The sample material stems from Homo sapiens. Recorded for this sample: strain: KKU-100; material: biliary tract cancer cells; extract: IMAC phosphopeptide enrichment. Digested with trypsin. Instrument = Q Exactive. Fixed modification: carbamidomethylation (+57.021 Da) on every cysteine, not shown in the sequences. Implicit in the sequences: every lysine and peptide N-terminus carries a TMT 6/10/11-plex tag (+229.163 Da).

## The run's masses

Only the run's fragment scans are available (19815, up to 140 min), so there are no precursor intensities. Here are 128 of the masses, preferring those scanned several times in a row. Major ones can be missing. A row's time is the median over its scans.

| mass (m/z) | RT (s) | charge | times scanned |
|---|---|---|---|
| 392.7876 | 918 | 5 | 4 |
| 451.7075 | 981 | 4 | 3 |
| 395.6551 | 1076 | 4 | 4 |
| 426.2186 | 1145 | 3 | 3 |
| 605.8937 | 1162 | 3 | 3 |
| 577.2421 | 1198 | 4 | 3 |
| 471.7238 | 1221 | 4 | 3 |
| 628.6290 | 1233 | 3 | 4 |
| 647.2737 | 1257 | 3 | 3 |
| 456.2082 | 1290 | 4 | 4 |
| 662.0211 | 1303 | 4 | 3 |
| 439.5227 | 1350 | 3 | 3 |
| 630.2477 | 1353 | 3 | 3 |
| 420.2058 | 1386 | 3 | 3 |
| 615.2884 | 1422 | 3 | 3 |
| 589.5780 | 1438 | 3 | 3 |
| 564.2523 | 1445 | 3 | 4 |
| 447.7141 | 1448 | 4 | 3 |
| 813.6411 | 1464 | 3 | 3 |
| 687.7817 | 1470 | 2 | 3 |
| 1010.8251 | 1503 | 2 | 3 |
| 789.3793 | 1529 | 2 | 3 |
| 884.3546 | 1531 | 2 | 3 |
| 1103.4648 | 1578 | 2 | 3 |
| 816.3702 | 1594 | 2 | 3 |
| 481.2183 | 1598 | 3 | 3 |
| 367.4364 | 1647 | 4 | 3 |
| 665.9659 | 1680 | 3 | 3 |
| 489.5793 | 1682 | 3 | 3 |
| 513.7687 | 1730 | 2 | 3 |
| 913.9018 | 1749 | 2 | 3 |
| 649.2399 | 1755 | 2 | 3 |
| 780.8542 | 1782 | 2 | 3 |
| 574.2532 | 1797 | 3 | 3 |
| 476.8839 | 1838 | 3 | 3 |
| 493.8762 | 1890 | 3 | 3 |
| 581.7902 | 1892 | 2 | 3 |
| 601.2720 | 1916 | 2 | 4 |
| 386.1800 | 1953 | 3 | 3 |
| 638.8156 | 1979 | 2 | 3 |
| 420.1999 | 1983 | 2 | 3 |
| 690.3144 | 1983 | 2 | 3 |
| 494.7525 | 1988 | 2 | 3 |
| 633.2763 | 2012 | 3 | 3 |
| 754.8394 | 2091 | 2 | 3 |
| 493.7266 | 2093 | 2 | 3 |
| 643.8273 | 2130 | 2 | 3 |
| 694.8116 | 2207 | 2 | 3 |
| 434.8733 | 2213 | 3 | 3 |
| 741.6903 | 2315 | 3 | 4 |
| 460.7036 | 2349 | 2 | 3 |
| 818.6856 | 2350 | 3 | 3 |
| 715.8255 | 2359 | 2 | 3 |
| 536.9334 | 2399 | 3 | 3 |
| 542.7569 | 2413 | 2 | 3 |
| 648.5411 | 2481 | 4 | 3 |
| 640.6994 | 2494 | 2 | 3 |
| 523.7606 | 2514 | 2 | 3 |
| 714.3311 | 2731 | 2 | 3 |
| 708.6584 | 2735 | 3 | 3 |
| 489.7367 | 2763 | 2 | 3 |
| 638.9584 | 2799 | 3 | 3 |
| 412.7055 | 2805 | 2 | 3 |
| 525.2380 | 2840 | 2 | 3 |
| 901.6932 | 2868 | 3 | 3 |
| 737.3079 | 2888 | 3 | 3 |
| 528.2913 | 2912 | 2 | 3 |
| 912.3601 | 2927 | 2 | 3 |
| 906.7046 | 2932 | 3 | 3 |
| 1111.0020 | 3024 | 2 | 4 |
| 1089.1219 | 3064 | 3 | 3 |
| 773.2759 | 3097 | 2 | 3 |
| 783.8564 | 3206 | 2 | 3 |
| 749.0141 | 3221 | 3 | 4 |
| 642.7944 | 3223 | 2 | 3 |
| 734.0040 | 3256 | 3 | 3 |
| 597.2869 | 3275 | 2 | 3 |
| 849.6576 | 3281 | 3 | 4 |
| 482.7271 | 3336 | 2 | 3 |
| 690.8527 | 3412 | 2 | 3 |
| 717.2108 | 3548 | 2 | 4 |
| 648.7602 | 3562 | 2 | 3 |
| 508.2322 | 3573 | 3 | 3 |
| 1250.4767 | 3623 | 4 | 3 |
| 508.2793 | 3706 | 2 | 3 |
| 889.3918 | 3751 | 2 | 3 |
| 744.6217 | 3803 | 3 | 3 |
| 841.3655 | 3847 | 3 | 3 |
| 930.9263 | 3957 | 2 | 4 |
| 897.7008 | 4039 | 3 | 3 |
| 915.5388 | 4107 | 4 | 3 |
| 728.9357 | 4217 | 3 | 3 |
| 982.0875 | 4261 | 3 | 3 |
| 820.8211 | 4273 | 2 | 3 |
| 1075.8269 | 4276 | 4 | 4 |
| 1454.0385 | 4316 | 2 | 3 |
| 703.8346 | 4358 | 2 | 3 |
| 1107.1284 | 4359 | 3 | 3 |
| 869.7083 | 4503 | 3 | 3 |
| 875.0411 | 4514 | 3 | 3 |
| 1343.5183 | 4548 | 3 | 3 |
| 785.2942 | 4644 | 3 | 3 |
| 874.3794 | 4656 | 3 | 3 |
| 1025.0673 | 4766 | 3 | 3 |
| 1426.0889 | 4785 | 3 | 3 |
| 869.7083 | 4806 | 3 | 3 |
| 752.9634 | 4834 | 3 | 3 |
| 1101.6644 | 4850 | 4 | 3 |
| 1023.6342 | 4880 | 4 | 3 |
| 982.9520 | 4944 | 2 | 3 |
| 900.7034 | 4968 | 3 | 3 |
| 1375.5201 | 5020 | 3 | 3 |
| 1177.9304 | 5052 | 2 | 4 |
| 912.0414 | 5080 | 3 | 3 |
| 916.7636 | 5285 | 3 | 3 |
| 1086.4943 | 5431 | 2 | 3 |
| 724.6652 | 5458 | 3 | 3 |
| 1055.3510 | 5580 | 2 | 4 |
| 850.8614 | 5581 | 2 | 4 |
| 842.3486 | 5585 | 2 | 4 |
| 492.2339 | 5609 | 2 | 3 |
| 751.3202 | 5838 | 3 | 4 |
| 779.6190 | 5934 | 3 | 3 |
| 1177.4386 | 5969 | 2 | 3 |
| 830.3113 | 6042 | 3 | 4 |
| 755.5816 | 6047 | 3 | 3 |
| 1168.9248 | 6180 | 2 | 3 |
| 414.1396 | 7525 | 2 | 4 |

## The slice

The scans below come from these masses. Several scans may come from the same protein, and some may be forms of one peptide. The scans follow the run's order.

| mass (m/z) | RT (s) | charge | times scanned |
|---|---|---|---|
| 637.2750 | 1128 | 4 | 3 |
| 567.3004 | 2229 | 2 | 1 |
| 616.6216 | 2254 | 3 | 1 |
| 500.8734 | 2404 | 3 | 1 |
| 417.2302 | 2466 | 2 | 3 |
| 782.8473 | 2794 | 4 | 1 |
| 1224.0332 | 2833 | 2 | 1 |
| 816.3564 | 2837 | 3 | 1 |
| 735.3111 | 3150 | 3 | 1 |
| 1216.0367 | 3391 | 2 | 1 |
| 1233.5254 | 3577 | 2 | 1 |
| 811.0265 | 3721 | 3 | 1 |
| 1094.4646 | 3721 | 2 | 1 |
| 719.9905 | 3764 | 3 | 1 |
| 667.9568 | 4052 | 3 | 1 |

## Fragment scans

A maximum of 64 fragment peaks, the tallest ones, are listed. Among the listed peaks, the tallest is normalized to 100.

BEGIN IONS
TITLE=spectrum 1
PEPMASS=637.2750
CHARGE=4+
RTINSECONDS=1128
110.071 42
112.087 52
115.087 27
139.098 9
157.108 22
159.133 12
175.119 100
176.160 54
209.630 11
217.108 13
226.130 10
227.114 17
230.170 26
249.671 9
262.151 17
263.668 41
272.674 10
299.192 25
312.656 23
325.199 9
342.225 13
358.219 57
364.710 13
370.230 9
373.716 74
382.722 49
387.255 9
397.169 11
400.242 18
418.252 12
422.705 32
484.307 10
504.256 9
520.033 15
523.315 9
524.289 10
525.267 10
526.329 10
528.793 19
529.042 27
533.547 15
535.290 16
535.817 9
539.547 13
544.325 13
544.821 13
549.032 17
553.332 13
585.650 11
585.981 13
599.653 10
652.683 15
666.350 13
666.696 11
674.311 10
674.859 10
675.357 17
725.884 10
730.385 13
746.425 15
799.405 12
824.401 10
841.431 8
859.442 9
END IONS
Fragment annotation: nothing assigned
ID: no confident match

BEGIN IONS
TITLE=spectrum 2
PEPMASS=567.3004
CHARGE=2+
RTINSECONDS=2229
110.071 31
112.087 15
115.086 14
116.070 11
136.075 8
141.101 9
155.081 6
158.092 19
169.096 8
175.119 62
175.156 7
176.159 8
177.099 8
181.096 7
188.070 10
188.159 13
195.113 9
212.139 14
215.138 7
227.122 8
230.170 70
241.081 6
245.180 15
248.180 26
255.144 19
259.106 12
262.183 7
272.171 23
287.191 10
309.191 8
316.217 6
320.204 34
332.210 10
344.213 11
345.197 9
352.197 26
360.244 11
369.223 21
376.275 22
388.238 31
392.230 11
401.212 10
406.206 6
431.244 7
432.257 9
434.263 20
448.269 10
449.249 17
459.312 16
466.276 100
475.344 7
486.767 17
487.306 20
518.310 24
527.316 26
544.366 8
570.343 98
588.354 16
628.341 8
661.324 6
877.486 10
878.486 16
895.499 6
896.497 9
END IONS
Fragment annotation:
m/z 112.087: imm R-NH3
m/z 158.092: y1-NH3+
m/z 175.119: y1+
m/z 195.113: internal PP
m/z 230.170: whole tag
m/z 255.144: y2-NH3+
m/z 272.171: y2+
m/z 287.191: b1+
m/z 352.197: y3-NH3+
m/z 360.244: a2+
m/z 369.223: y3+
m/z 388.238: b2+
m/z 448.269: y4-H2O+
m/z 449.249: y4-NH3+
m/z 459.312: a3+
m/z 466.276: y4+
m/z 487.306: b3+
m/z 518.310: precursor-H3PO4++
m/z 570.343: b4-H3PO4+
ID: GTVT(ph)PPPR, 99%

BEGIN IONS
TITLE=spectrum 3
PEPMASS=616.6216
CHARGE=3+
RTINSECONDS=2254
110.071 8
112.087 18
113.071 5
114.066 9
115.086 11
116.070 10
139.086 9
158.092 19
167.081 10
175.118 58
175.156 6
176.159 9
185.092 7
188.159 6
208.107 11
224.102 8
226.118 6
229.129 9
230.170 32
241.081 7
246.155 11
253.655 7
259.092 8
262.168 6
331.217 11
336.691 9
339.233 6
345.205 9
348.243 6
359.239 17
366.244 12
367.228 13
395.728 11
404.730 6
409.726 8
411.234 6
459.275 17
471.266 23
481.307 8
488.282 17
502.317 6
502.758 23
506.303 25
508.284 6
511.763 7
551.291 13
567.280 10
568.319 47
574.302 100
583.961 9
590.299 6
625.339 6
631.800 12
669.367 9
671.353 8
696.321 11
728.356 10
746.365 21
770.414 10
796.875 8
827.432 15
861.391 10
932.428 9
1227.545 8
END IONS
Fragment annotation:
m/z 110.071: imm H
m/z 112.087: imm R-NH3
m/z 158.092: y1-NH3+
m/z 175.118: y1+
m/z 229.129: y2-NH3+
m/z 230.170: whole tag
m/z 246.155: y2+
m/z 253.655: b2-NH3++
m/z 262.168: b2++
m/z 339.233: a1+
m/z 345.205: b4-H3PO4++
m/z 359.239: y3+
m/z 367.228: b1+
m/z 409.726: b5-H3PO4++
m/z 488.282: y4+
m/z 502.758: b7-H3PO4++
m/z 506.303: b2-NH3+
m/z 567.280: b8-H3PO4++
m/z 583.961: precursor-H3PO4+++
m/z 631.800: b9-H3PO4++
m/z 696.321: b10-H3PO4++
m/z 728.356: y6-H2O+
m/z 746.365: y6+
m/z 861.391: y7+
m/z 932.428: y8+
m/z 1227.545: y11-H3PO4+
ID: HRPS(ph)EADEEELAR, 99%

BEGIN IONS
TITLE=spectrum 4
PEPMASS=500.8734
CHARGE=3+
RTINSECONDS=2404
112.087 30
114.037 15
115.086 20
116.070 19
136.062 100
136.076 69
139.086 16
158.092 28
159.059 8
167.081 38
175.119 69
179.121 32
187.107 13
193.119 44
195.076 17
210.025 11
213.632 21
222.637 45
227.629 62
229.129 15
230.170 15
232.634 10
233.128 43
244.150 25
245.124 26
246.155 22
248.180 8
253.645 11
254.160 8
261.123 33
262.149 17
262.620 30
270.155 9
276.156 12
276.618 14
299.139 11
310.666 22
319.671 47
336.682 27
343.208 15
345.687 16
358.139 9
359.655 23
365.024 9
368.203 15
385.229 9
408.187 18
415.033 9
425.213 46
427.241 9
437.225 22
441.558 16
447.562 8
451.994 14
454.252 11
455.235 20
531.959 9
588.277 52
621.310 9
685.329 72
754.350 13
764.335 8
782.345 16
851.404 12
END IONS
Fragment annotation: nothing assigned
ID: no confident match

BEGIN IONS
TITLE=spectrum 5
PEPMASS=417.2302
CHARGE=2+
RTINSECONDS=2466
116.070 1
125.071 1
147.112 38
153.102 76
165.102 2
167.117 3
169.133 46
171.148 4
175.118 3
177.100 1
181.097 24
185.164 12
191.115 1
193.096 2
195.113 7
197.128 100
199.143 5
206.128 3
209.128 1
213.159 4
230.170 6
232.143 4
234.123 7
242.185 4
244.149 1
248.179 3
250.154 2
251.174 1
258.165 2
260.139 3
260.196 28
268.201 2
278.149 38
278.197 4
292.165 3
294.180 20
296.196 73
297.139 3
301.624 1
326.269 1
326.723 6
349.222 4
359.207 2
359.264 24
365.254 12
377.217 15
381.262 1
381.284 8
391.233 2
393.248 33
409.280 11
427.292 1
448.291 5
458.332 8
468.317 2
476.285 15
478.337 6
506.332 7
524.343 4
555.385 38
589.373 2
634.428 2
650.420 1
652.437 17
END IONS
Fragment annotation: nothing assigned
ID: no reliable match

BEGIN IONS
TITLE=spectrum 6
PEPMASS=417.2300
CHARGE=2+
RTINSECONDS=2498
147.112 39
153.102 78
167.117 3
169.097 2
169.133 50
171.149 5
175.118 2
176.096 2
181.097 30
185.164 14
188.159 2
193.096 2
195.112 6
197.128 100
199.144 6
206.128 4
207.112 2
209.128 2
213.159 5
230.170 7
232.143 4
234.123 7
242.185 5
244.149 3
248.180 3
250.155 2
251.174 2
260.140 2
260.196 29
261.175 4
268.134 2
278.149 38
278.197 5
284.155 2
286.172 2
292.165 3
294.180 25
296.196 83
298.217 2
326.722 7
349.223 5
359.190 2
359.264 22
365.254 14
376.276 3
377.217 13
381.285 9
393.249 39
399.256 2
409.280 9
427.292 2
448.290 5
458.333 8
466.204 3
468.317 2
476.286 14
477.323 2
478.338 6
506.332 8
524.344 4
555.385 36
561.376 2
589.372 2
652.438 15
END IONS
Fragment annotation: nothing assigned
ID: no reliable match

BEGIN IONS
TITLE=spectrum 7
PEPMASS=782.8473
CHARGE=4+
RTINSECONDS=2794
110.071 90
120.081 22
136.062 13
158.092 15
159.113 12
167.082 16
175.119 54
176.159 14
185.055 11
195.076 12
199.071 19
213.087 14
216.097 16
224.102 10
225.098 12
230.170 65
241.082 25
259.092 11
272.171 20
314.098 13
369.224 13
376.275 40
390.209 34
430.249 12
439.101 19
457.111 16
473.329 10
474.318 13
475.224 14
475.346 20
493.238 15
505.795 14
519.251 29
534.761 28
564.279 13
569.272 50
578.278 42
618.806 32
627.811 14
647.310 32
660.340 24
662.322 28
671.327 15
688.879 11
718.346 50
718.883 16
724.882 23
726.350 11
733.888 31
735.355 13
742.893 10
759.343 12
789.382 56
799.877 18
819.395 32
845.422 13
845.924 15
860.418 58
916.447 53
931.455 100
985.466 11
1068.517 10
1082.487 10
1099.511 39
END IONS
Fragment annotation:
m/z 110.071: imm H
m/z 158.092: y1-NH3+
m/z 175.119: y1+
m/z 216.097: internal SQ
m/z 225.098: internal HS
m/z 230.170: whole tag
m/z 241.082: internal EE-H2O
m/z 259.092: internal EE
m/z 390.209: y3+
m/z 430.249: b2+
m/z 493.238: y9-H3PO4++
m/z 519.251: y4+
m/z 534.761: b8++
m/z 569.272: b9-H2O++
m/z 578.278: b9++
m/z 618.806: b10-H2O++
m/z 627.811: b10++
m/z 647.310: y5+
m/z 660.340: b4+
m/z 662.322: b11-H2O++
m/z 671.327: b11++
m/z 718.346: y6+
m/z 726.350: b12-H2O++
m/z 735.355: b12++
m/z 789.382: b5+
m/z 799.877: b13++
m/z 819.395: y7+
m/z 860.418: b6+
m/z 916.447: y8+
m/z 931.455: b7+
m/z 985.466: y9-H3PO4+
m/z 1068.517: b8+
m/z 1099.511: y10-H3PO4+
ID: AETEEAAHSVSQEM(ox)SVNS(ph)PTAQESQR, 99%

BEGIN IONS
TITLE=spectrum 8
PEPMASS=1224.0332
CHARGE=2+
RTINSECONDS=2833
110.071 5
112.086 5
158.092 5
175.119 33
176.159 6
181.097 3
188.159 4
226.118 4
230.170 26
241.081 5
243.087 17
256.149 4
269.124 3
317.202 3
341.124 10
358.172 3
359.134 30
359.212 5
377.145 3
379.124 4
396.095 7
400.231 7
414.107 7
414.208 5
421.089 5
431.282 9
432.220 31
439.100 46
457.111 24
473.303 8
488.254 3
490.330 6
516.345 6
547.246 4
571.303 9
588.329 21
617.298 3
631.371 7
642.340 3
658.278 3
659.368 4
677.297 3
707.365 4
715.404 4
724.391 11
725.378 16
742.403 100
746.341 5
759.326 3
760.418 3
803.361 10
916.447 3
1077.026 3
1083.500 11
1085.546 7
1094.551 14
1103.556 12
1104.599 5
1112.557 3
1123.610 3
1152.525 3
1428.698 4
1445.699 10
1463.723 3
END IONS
Fragment annotation:
m/z 112.086: imm R-NH3
m/z 158.092: y1-NH3+
m/z 175.119: y1+
m/z 230.170: whole tag
m/z 317.202: b1+
m/z 414.208: y3-H2O+
m/z 432.220: y3+
m/z 473.303: b2+
m/z 547.246: y4+
m/z 571.303: b3-NH3+
m/z 588.329: b3+
m/z 631.371: a4+
m/z 642.340: b4-NH3+
m/z 658.278: y5-H2O+
m/z 659.368: b4+
m/z 742.403: b5-H3PO4+
m/z 759.326: y6-CH4SO+
m/z 1083.500: y9-CH4SO+
ID: SRDAT(ph)PPVS(ph)PINM(ox)EDQER, 90%

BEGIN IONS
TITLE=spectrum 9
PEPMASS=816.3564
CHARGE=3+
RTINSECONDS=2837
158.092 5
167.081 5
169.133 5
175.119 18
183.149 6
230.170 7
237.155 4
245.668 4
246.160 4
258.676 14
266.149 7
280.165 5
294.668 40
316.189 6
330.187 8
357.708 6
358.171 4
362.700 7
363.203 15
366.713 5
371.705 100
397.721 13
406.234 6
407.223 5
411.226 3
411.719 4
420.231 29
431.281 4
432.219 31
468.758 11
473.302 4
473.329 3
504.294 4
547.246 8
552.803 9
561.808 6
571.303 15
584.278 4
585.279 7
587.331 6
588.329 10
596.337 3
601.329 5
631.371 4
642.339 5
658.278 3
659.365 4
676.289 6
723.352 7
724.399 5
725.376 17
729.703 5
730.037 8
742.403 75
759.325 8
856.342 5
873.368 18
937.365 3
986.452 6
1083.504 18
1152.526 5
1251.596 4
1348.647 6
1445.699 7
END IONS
The same neutral mass as scan 8, in a different charge state and at about the same time. Recurring here: that scan's b2+, b3+, b4+, y1+, y3+ and y4+.
Fragment annotation:
m/z 158.092: y1-NH3+
m/z 175.119: y1+
m/z 230.170: whole tag
m/z 237.155: b2++
m/z 294.668: b3++
m/z 330.187: b4++
m/z 371.705: b5-H3PO4++
m/z 420.231: b6-H3PO4++
m/z 432.219: y3+
m/z 468.758: b7-H3PO4++
m/z 473.302: b2+
m/z 547.246: y4+
m/z 571.303: b3-NH3+
m/z 588.329: b3+
m/z 631.371: a4+
m/z 642.339: b4-NH3+
m/z 658.278: y5-H2O+
m/z 659.365: b4+
m/z 676.289: y5+
m/z 742.403: b5-H3PO4+
m/z 759.325: y6-CH4SO+
m/z 873.368: y7-CH4SO+
m/z 937.365: y7+
m/z 986.452: y8-CH4SO+
m/z 1083.504: y9-CH4SO+
ID: SRDAT(ph)PPVS(ph)PINM(ox)EDQER, 99%

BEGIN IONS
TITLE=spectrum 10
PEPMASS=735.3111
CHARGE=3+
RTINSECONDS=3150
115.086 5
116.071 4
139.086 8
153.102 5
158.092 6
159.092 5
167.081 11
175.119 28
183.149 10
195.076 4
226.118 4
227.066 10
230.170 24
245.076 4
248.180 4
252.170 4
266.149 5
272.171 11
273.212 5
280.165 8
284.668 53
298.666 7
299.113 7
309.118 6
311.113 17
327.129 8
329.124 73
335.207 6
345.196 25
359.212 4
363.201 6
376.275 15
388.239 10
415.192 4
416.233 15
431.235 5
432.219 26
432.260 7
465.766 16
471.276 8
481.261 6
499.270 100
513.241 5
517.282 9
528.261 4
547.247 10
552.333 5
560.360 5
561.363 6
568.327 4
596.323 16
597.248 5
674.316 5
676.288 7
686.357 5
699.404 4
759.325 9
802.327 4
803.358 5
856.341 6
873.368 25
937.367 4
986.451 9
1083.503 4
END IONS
Against scan 9, this peptide measures about 243.14 Da lighter. The peaks in common include that scan's y1+, y3+, y4+, y5+ and y7+. Moved by the same mass: scan 9's b3+ to 345.196 (b1+ here), b4+ to 416.233 (b2+ here).
Fragment annotation:
m/z 158.092: y1-NH3+
m/z 175.119: y1+
m/z 230.170: whole tag
m/z 345.196: b1+
m/z 388.239: a2+
m/z 415.192: y3-NH3+
m/z 416.233: b2+
m/z 432.219: y3+
m/z 499.270: b3-H3PO4+
m/z 547.247: y4+
m/z 596.323: b4-H3PO4+
m/z 597.248: b3+
m/z 676.288: y5+
m/z 759.325: y6-CH4SO+
m/z 873.368: y7-CH4SO+
m/z 937.367: y7+
m/z 986.451: y8-CH4SO+
m/z 1083.503: y9-CH4SO+
ID: DAT(ph)PPVS(ph)PINM(ox)EDQER, 99%

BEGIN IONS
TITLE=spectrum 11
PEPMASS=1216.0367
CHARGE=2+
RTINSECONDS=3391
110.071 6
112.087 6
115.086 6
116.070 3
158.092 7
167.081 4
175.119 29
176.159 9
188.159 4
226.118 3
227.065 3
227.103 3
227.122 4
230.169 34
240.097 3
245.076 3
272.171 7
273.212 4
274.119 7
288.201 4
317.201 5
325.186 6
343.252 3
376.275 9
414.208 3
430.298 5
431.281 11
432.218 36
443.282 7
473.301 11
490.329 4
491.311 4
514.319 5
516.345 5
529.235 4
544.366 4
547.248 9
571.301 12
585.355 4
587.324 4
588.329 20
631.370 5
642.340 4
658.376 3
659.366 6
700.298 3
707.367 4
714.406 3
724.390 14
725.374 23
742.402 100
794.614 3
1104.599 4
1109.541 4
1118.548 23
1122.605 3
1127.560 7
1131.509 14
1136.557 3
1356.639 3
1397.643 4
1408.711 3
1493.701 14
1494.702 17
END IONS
Relative to scan 9, the neutral mass is about 15.99 Da lighter. The peaks in common include that scan's b2+, b3+, b4+, y1+, y3+ and y4+.
Fragment annotation:
m/z 112.087: imm R-NH3
m/z 158.092: y1-NH3+
m/z 175.119: y1+
m/z 227.065: internal ED-H2O
m/z 230.169: whole tag
m/z 245.076: internal ED
m/z 317.201: b1+
m/z 325.186: internal PIN
m/z 414.208: y3-H2O+
m/z 432.218: y3+
m/z 473.301: b2+
m/z 529.235: y4-H2O+
m/z 547.248: y4+
m/z 571.301: b3-NH3+
m/z 588.329: b3+
m/z 631.370: a4+
m/z 642.340: b4-NH3+
m/z 659.366: b4+
m/z 700.298: internal PINMED
m/z 742.402: b5-H3PO4+
m/z 1131.509: y9+
m/z 1493.701: y13-H3PO4+
m/z 1494.702: y13-H3PO4+ 13C
ID: SRDAT(ph)PPVS(ph)PINMEDQER, 99%

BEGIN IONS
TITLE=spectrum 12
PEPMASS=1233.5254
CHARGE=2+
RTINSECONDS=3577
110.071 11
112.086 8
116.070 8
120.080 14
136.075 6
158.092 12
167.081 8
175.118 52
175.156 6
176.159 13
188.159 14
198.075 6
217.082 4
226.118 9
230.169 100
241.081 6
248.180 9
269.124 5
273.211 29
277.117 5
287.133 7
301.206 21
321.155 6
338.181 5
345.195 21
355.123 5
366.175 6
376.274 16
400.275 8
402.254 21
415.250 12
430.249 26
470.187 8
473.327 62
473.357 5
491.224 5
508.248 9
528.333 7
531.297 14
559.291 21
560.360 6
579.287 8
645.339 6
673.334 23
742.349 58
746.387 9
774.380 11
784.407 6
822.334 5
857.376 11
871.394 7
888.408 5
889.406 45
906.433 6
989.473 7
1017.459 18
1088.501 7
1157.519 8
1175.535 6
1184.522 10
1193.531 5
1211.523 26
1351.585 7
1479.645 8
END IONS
Fragment annotation:
m/z 112.086: imm R-NH3
m/z 120.080: imm F
m/z 136.075: imm Y
m/z 158.092: y1-NH3+
m/z 175.118: y1+
m/z 217.082: internal TD
m/z 226.118: internal PQ
m/z 230.169: whole tag
m/z 273.211: a1+
m/z 277.117: internal FE
m/z 287.133: y2-NH3+
m/z 301.206: b1+
m/z 402.254: a2+
m/z 430.249: b2+
m/z 470.187: internal PQED
m/z 491.224: y4-NH3+
m/z 508.248: y4+
m/z 531.297: a3+
m/z 559.291: b3+
m/z 579.287: y5+
m/z 645.339: a4+
m/z 673.334: b4+
m/z 742.349: y6+
m/z 746.387: a5+
m/z 774.380: b5+
m/z 857.376: y7+
m/z 871.394: b6-H2O+
m/z 889.406: b6+
m/z 989.473: a7+
m/z 1017.459: b7+
m/z 1088.501: b8+
m/z 1157.519: b9-H3PO4+
m/z 1184.522: precursor-H3PO4++
m/z 1211.523: y10+
m/z 1351.585: y12-H3PO4+
m/z 1479.645: y13-H3PO4+
ID: AEENTDQAS(ph)PQEDYAGFER, 90%

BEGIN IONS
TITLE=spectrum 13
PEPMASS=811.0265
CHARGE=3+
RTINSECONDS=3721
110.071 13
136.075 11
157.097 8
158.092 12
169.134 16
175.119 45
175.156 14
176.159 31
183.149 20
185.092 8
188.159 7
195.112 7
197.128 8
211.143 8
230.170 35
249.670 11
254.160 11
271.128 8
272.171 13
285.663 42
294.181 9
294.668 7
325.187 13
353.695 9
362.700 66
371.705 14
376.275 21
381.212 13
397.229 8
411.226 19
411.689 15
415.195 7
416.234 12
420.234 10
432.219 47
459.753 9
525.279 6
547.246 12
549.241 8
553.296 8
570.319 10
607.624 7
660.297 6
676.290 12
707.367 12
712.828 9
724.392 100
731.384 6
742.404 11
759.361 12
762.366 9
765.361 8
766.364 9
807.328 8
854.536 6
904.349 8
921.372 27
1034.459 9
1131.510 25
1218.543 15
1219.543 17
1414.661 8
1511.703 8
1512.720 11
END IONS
The same neutral mass as scan 11, at another charge, but 6 min later. A modification may sit on another residue here, which would move the fragments between the two sites. Shared peaks include that scan's y1+, y3+, y4+ and y9+.
Fragment annotation:
m/z 158.092: y1-NH3+
m/z 175.119: y1+
m/z 230.170: whole tag
m/z 285.663: b3-H3PO4++
m/z 294.181: internal PPV
m/z 325.187: internal PIN
m/z 381.212: internal PPVS
m/z 411.689: b5-H3PO4++
m/z 415.195: y3-NH3+
m/z 432.219: y3+
m/z 525.279: a2+
m/z 547.246: y4+
m/z 570.319: b3-H3PO4+
m/z 676.290: y5+
m/z 807.328: y6+
m/z 904.349: y7-NH3+
m/z 921.372: y7+
m/z 1034.459: y8+
m/z 1131.510: y9+
m/z 1218.543: y10+
m/z 1219.543: y10+ 13C
m/z 1414.661: y12+
m/z 1511.703: y13+
ID: S(ph)RDAT(ph)PPVSPINMEDQER, 80% / SRDAT(ph)PPVS(ph)PINMEDQER, 10% / S(ph)RDATPPVS(ph)PINMEDQER, 5%

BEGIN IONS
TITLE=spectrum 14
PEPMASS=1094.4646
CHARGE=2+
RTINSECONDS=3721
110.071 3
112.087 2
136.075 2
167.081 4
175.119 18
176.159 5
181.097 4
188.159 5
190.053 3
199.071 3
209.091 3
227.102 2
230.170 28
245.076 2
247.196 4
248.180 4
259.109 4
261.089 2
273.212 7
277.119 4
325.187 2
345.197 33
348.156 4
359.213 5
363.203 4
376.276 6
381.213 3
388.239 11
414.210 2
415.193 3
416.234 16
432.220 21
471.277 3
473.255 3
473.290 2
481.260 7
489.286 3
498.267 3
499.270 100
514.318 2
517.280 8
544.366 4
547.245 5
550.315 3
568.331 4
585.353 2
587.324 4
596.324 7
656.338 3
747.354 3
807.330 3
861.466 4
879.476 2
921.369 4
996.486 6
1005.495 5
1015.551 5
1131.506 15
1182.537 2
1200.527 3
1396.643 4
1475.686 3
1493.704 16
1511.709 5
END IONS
Relative to scan 10, the neutral mass is about 16.00 Da lighter. Recurring here: scan 10's b1+, b2+, y1+, y3+ and y4+. Moved by the same mass: that scan's y7+ to 921.369.
Fragment annotation:
m/z 112.087: imm R-NH3
m/z 175.119: y1+
m/z 230.170: whole tag
m/z 245.076: internal ED
m/z 261.089: internal ME
m/z 325.187: internal PIN
m/z 345.197: b1+
m/z 388.239: a2+
m/z 414.210: y3-H2O+
m/z 415.193: y3-NH3+
m/z 416.234: b2+
m/z 432.220: y3+
m/z 499.270: b3-H3PO4+
m/z 547.245: y4+
m/z 596.324: b4-H3PO4+
m/z 747.354: y13-H3PO4++
m/z 807.330: y6+
m/z 921.369: y7+
m/z 1131.506: y9+
m/z 1200.527: y10-H3PO4+
m/z 1396.643: y12-H3PO4+
m/z 1493.704: y13-H3PO4+
ID: DAT(ph)PPVS(ph)PINMEDQER, 99%

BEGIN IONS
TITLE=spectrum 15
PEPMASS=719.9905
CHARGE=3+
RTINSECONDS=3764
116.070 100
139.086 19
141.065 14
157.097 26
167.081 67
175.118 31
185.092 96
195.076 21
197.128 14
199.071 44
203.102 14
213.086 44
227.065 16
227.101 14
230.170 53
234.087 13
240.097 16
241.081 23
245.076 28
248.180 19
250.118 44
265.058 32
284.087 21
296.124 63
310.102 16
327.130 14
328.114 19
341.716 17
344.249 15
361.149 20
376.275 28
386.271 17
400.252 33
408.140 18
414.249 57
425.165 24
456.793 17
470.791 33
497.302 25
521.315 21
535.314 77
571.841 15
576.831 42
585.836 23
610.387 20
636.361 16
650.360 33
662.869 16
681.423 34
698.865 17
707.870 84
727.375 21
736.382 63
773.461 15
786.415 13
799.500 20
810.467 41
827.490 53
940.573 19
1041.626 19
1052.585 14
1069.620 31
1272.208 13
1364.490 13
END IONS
Fragment annotation:
m/z 116.070: y1+
m/z 185.092: y2-H3PO4+
m/z 227.065: internal ED-H2O
m/z 230.170: whole tag
m/z 245.076: internal ED
m/z 265.058: y2-H2O+
m/z 386.271: b1+
m/z 414.249: b5++
m/z 470.791: b6++
m/z 497.302: b2-NH3+
m/z 535.314: b7++
m/z 576.831: b8-H2O++
m/z 585.836: b8++
m/z 610.387: b3-NH3+
m/z 650.360: b9++
m/z 681.423: b4-NH3+
m/z 698.865: b10-H2O++
m/z 707.870: b10++
m/z 727.375: b11-H2O++
m/z 736.382: b11++
m/z 799.500: a5+
m/z 810.467: b5-NH3+
m/z 827.490: b5+
m/z 940.573: b6+
m/z 1041.626: a7+
m/z 1052.585: b7-NH3+
m/z 1069.620: b7+
ID: RQLAELETEDGM(ox)QES(ph)P, 99%

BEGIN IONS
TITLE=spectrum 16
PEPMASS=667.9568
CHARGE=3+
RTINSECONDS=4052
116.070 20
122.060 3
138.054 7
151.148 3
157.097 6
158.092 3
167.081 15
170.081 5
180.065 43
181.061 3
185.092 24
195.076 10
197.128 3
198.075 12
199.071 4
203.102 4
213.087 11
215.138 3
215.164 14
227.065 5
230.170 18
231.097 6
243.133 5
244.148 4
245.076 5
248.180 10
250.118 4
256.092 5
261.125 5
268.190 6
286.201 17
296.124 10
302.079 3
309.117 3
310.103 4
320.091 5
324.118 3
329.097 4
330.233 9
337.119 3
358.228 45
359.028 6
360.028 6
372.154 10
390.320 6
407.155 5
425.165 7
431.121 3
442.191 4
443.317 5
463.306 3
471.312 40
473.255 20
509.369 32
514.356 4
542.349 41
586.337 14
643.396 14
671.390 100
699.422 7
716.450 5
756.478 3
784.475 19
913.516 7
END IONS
Relative to scan 15, this peptide measures about 156.10 Da lighter. Recurring here: scan 15's y1+. Moved by the same mass: scan 15's b5+ to 671.390 (b4+ here), b6+ to 784.475 (b5+ here), b7+ to 913.516 (b6+ here).
Fragment annotation:
m/z 116.070: y1+
m/z 185.092: y2-H3PO4+
m/z 203.102: internal ET-CO
m/z 213.087: internal ET-H2O
m/z 215.138: internal EL-CO
m/z 227.065: internal ED-H2O
m/z 230.170: whole tag
m/z 231.097: internal ET
m/z 243.133: internal EL
m/z 245.076: internal ED
m/z 320.091: internal DGM(ox)
m/z 330.233: a1+
m/z 358.228: b1+
m/z 442.191: y4-H3PO4+
m/z 443.317: a2+
m/z 471.312: b2+
m/z 514.356: a3+
m/z 542.349: b3+
m/z 643.396: a4+
m/z 671.390: b4+
m/z 756.478: a5+
m/z 784.475: b5+
m/z 913.516: b6+
ID: QLAELETEDGM(ox)QES(ph)P, 55% / QLAELET(ph)EDGM(ox)QESP, 45%

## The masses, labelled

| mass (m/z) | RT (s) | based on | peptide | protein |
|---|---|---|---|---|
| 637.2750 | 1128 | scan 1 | unknown | - |
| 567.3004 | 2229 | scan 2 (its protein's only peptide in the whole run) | GTVT(ph)PPPR | ABL1 (rests on one peptide) |
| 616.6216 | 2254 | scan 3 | HRPS(ph)EADEEELAR | AP3D1 |
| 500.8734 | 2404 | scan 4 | unknown | - |
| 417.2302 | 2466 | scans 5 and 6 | unknown | - |
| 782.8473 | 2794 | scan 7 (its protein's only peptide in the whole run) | AETEEAAHSVSQEM(ox)SVNS(ph)PTAQESQR | ZBTB40 (rests on one peptide) |
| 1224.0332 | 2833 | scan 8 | SRDAT(ph)PPVS(ph)PINM(ox)EDQER | JUNB |
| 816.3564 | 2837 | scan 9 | SRDAT(ph)PPVS(ph)PINM(ox)EDQER | JUNB |
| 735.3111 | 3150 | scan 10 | DAT(ph)PPVS(ph)PINM(ox)EDQER | JUNB |
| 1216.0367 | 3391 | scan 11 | SRDAT(ph)PPVS(ph)PINMEDQER | JUNB |
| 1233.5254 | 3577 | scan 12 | AEENTDQAS(ph)PQEDYAGFER | MDN1 |
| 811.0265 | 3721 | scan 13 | S(ph)RDAT(ph)PPVSPINMEDQER (site uncertain) | JUNB |
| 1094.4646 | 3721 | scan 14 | DAT(ph)PPVS(ph)PINMEDQER | JUNB |
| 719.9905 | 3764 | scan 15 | RQLAELETEDGM(ox)QES(ph)P | MTMR9 |
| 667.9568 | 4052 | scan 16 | QLAELETEDGM(ox)QES(ph)P (site uncertain) | MTMR9 |

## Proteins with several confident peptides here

- Scans 8, 9, 10, 11, 13 and 14: 2 peptides of Transcription factor JunB (JUNB, P17275). These scans cover residues 251-268 of its 347 residues.
- Scans 15 and 16: 2 peptides of Myotubularin-related protein 9 (MTMR9, Q96QG7). These scans cover residues 534-549 of its 549 residues.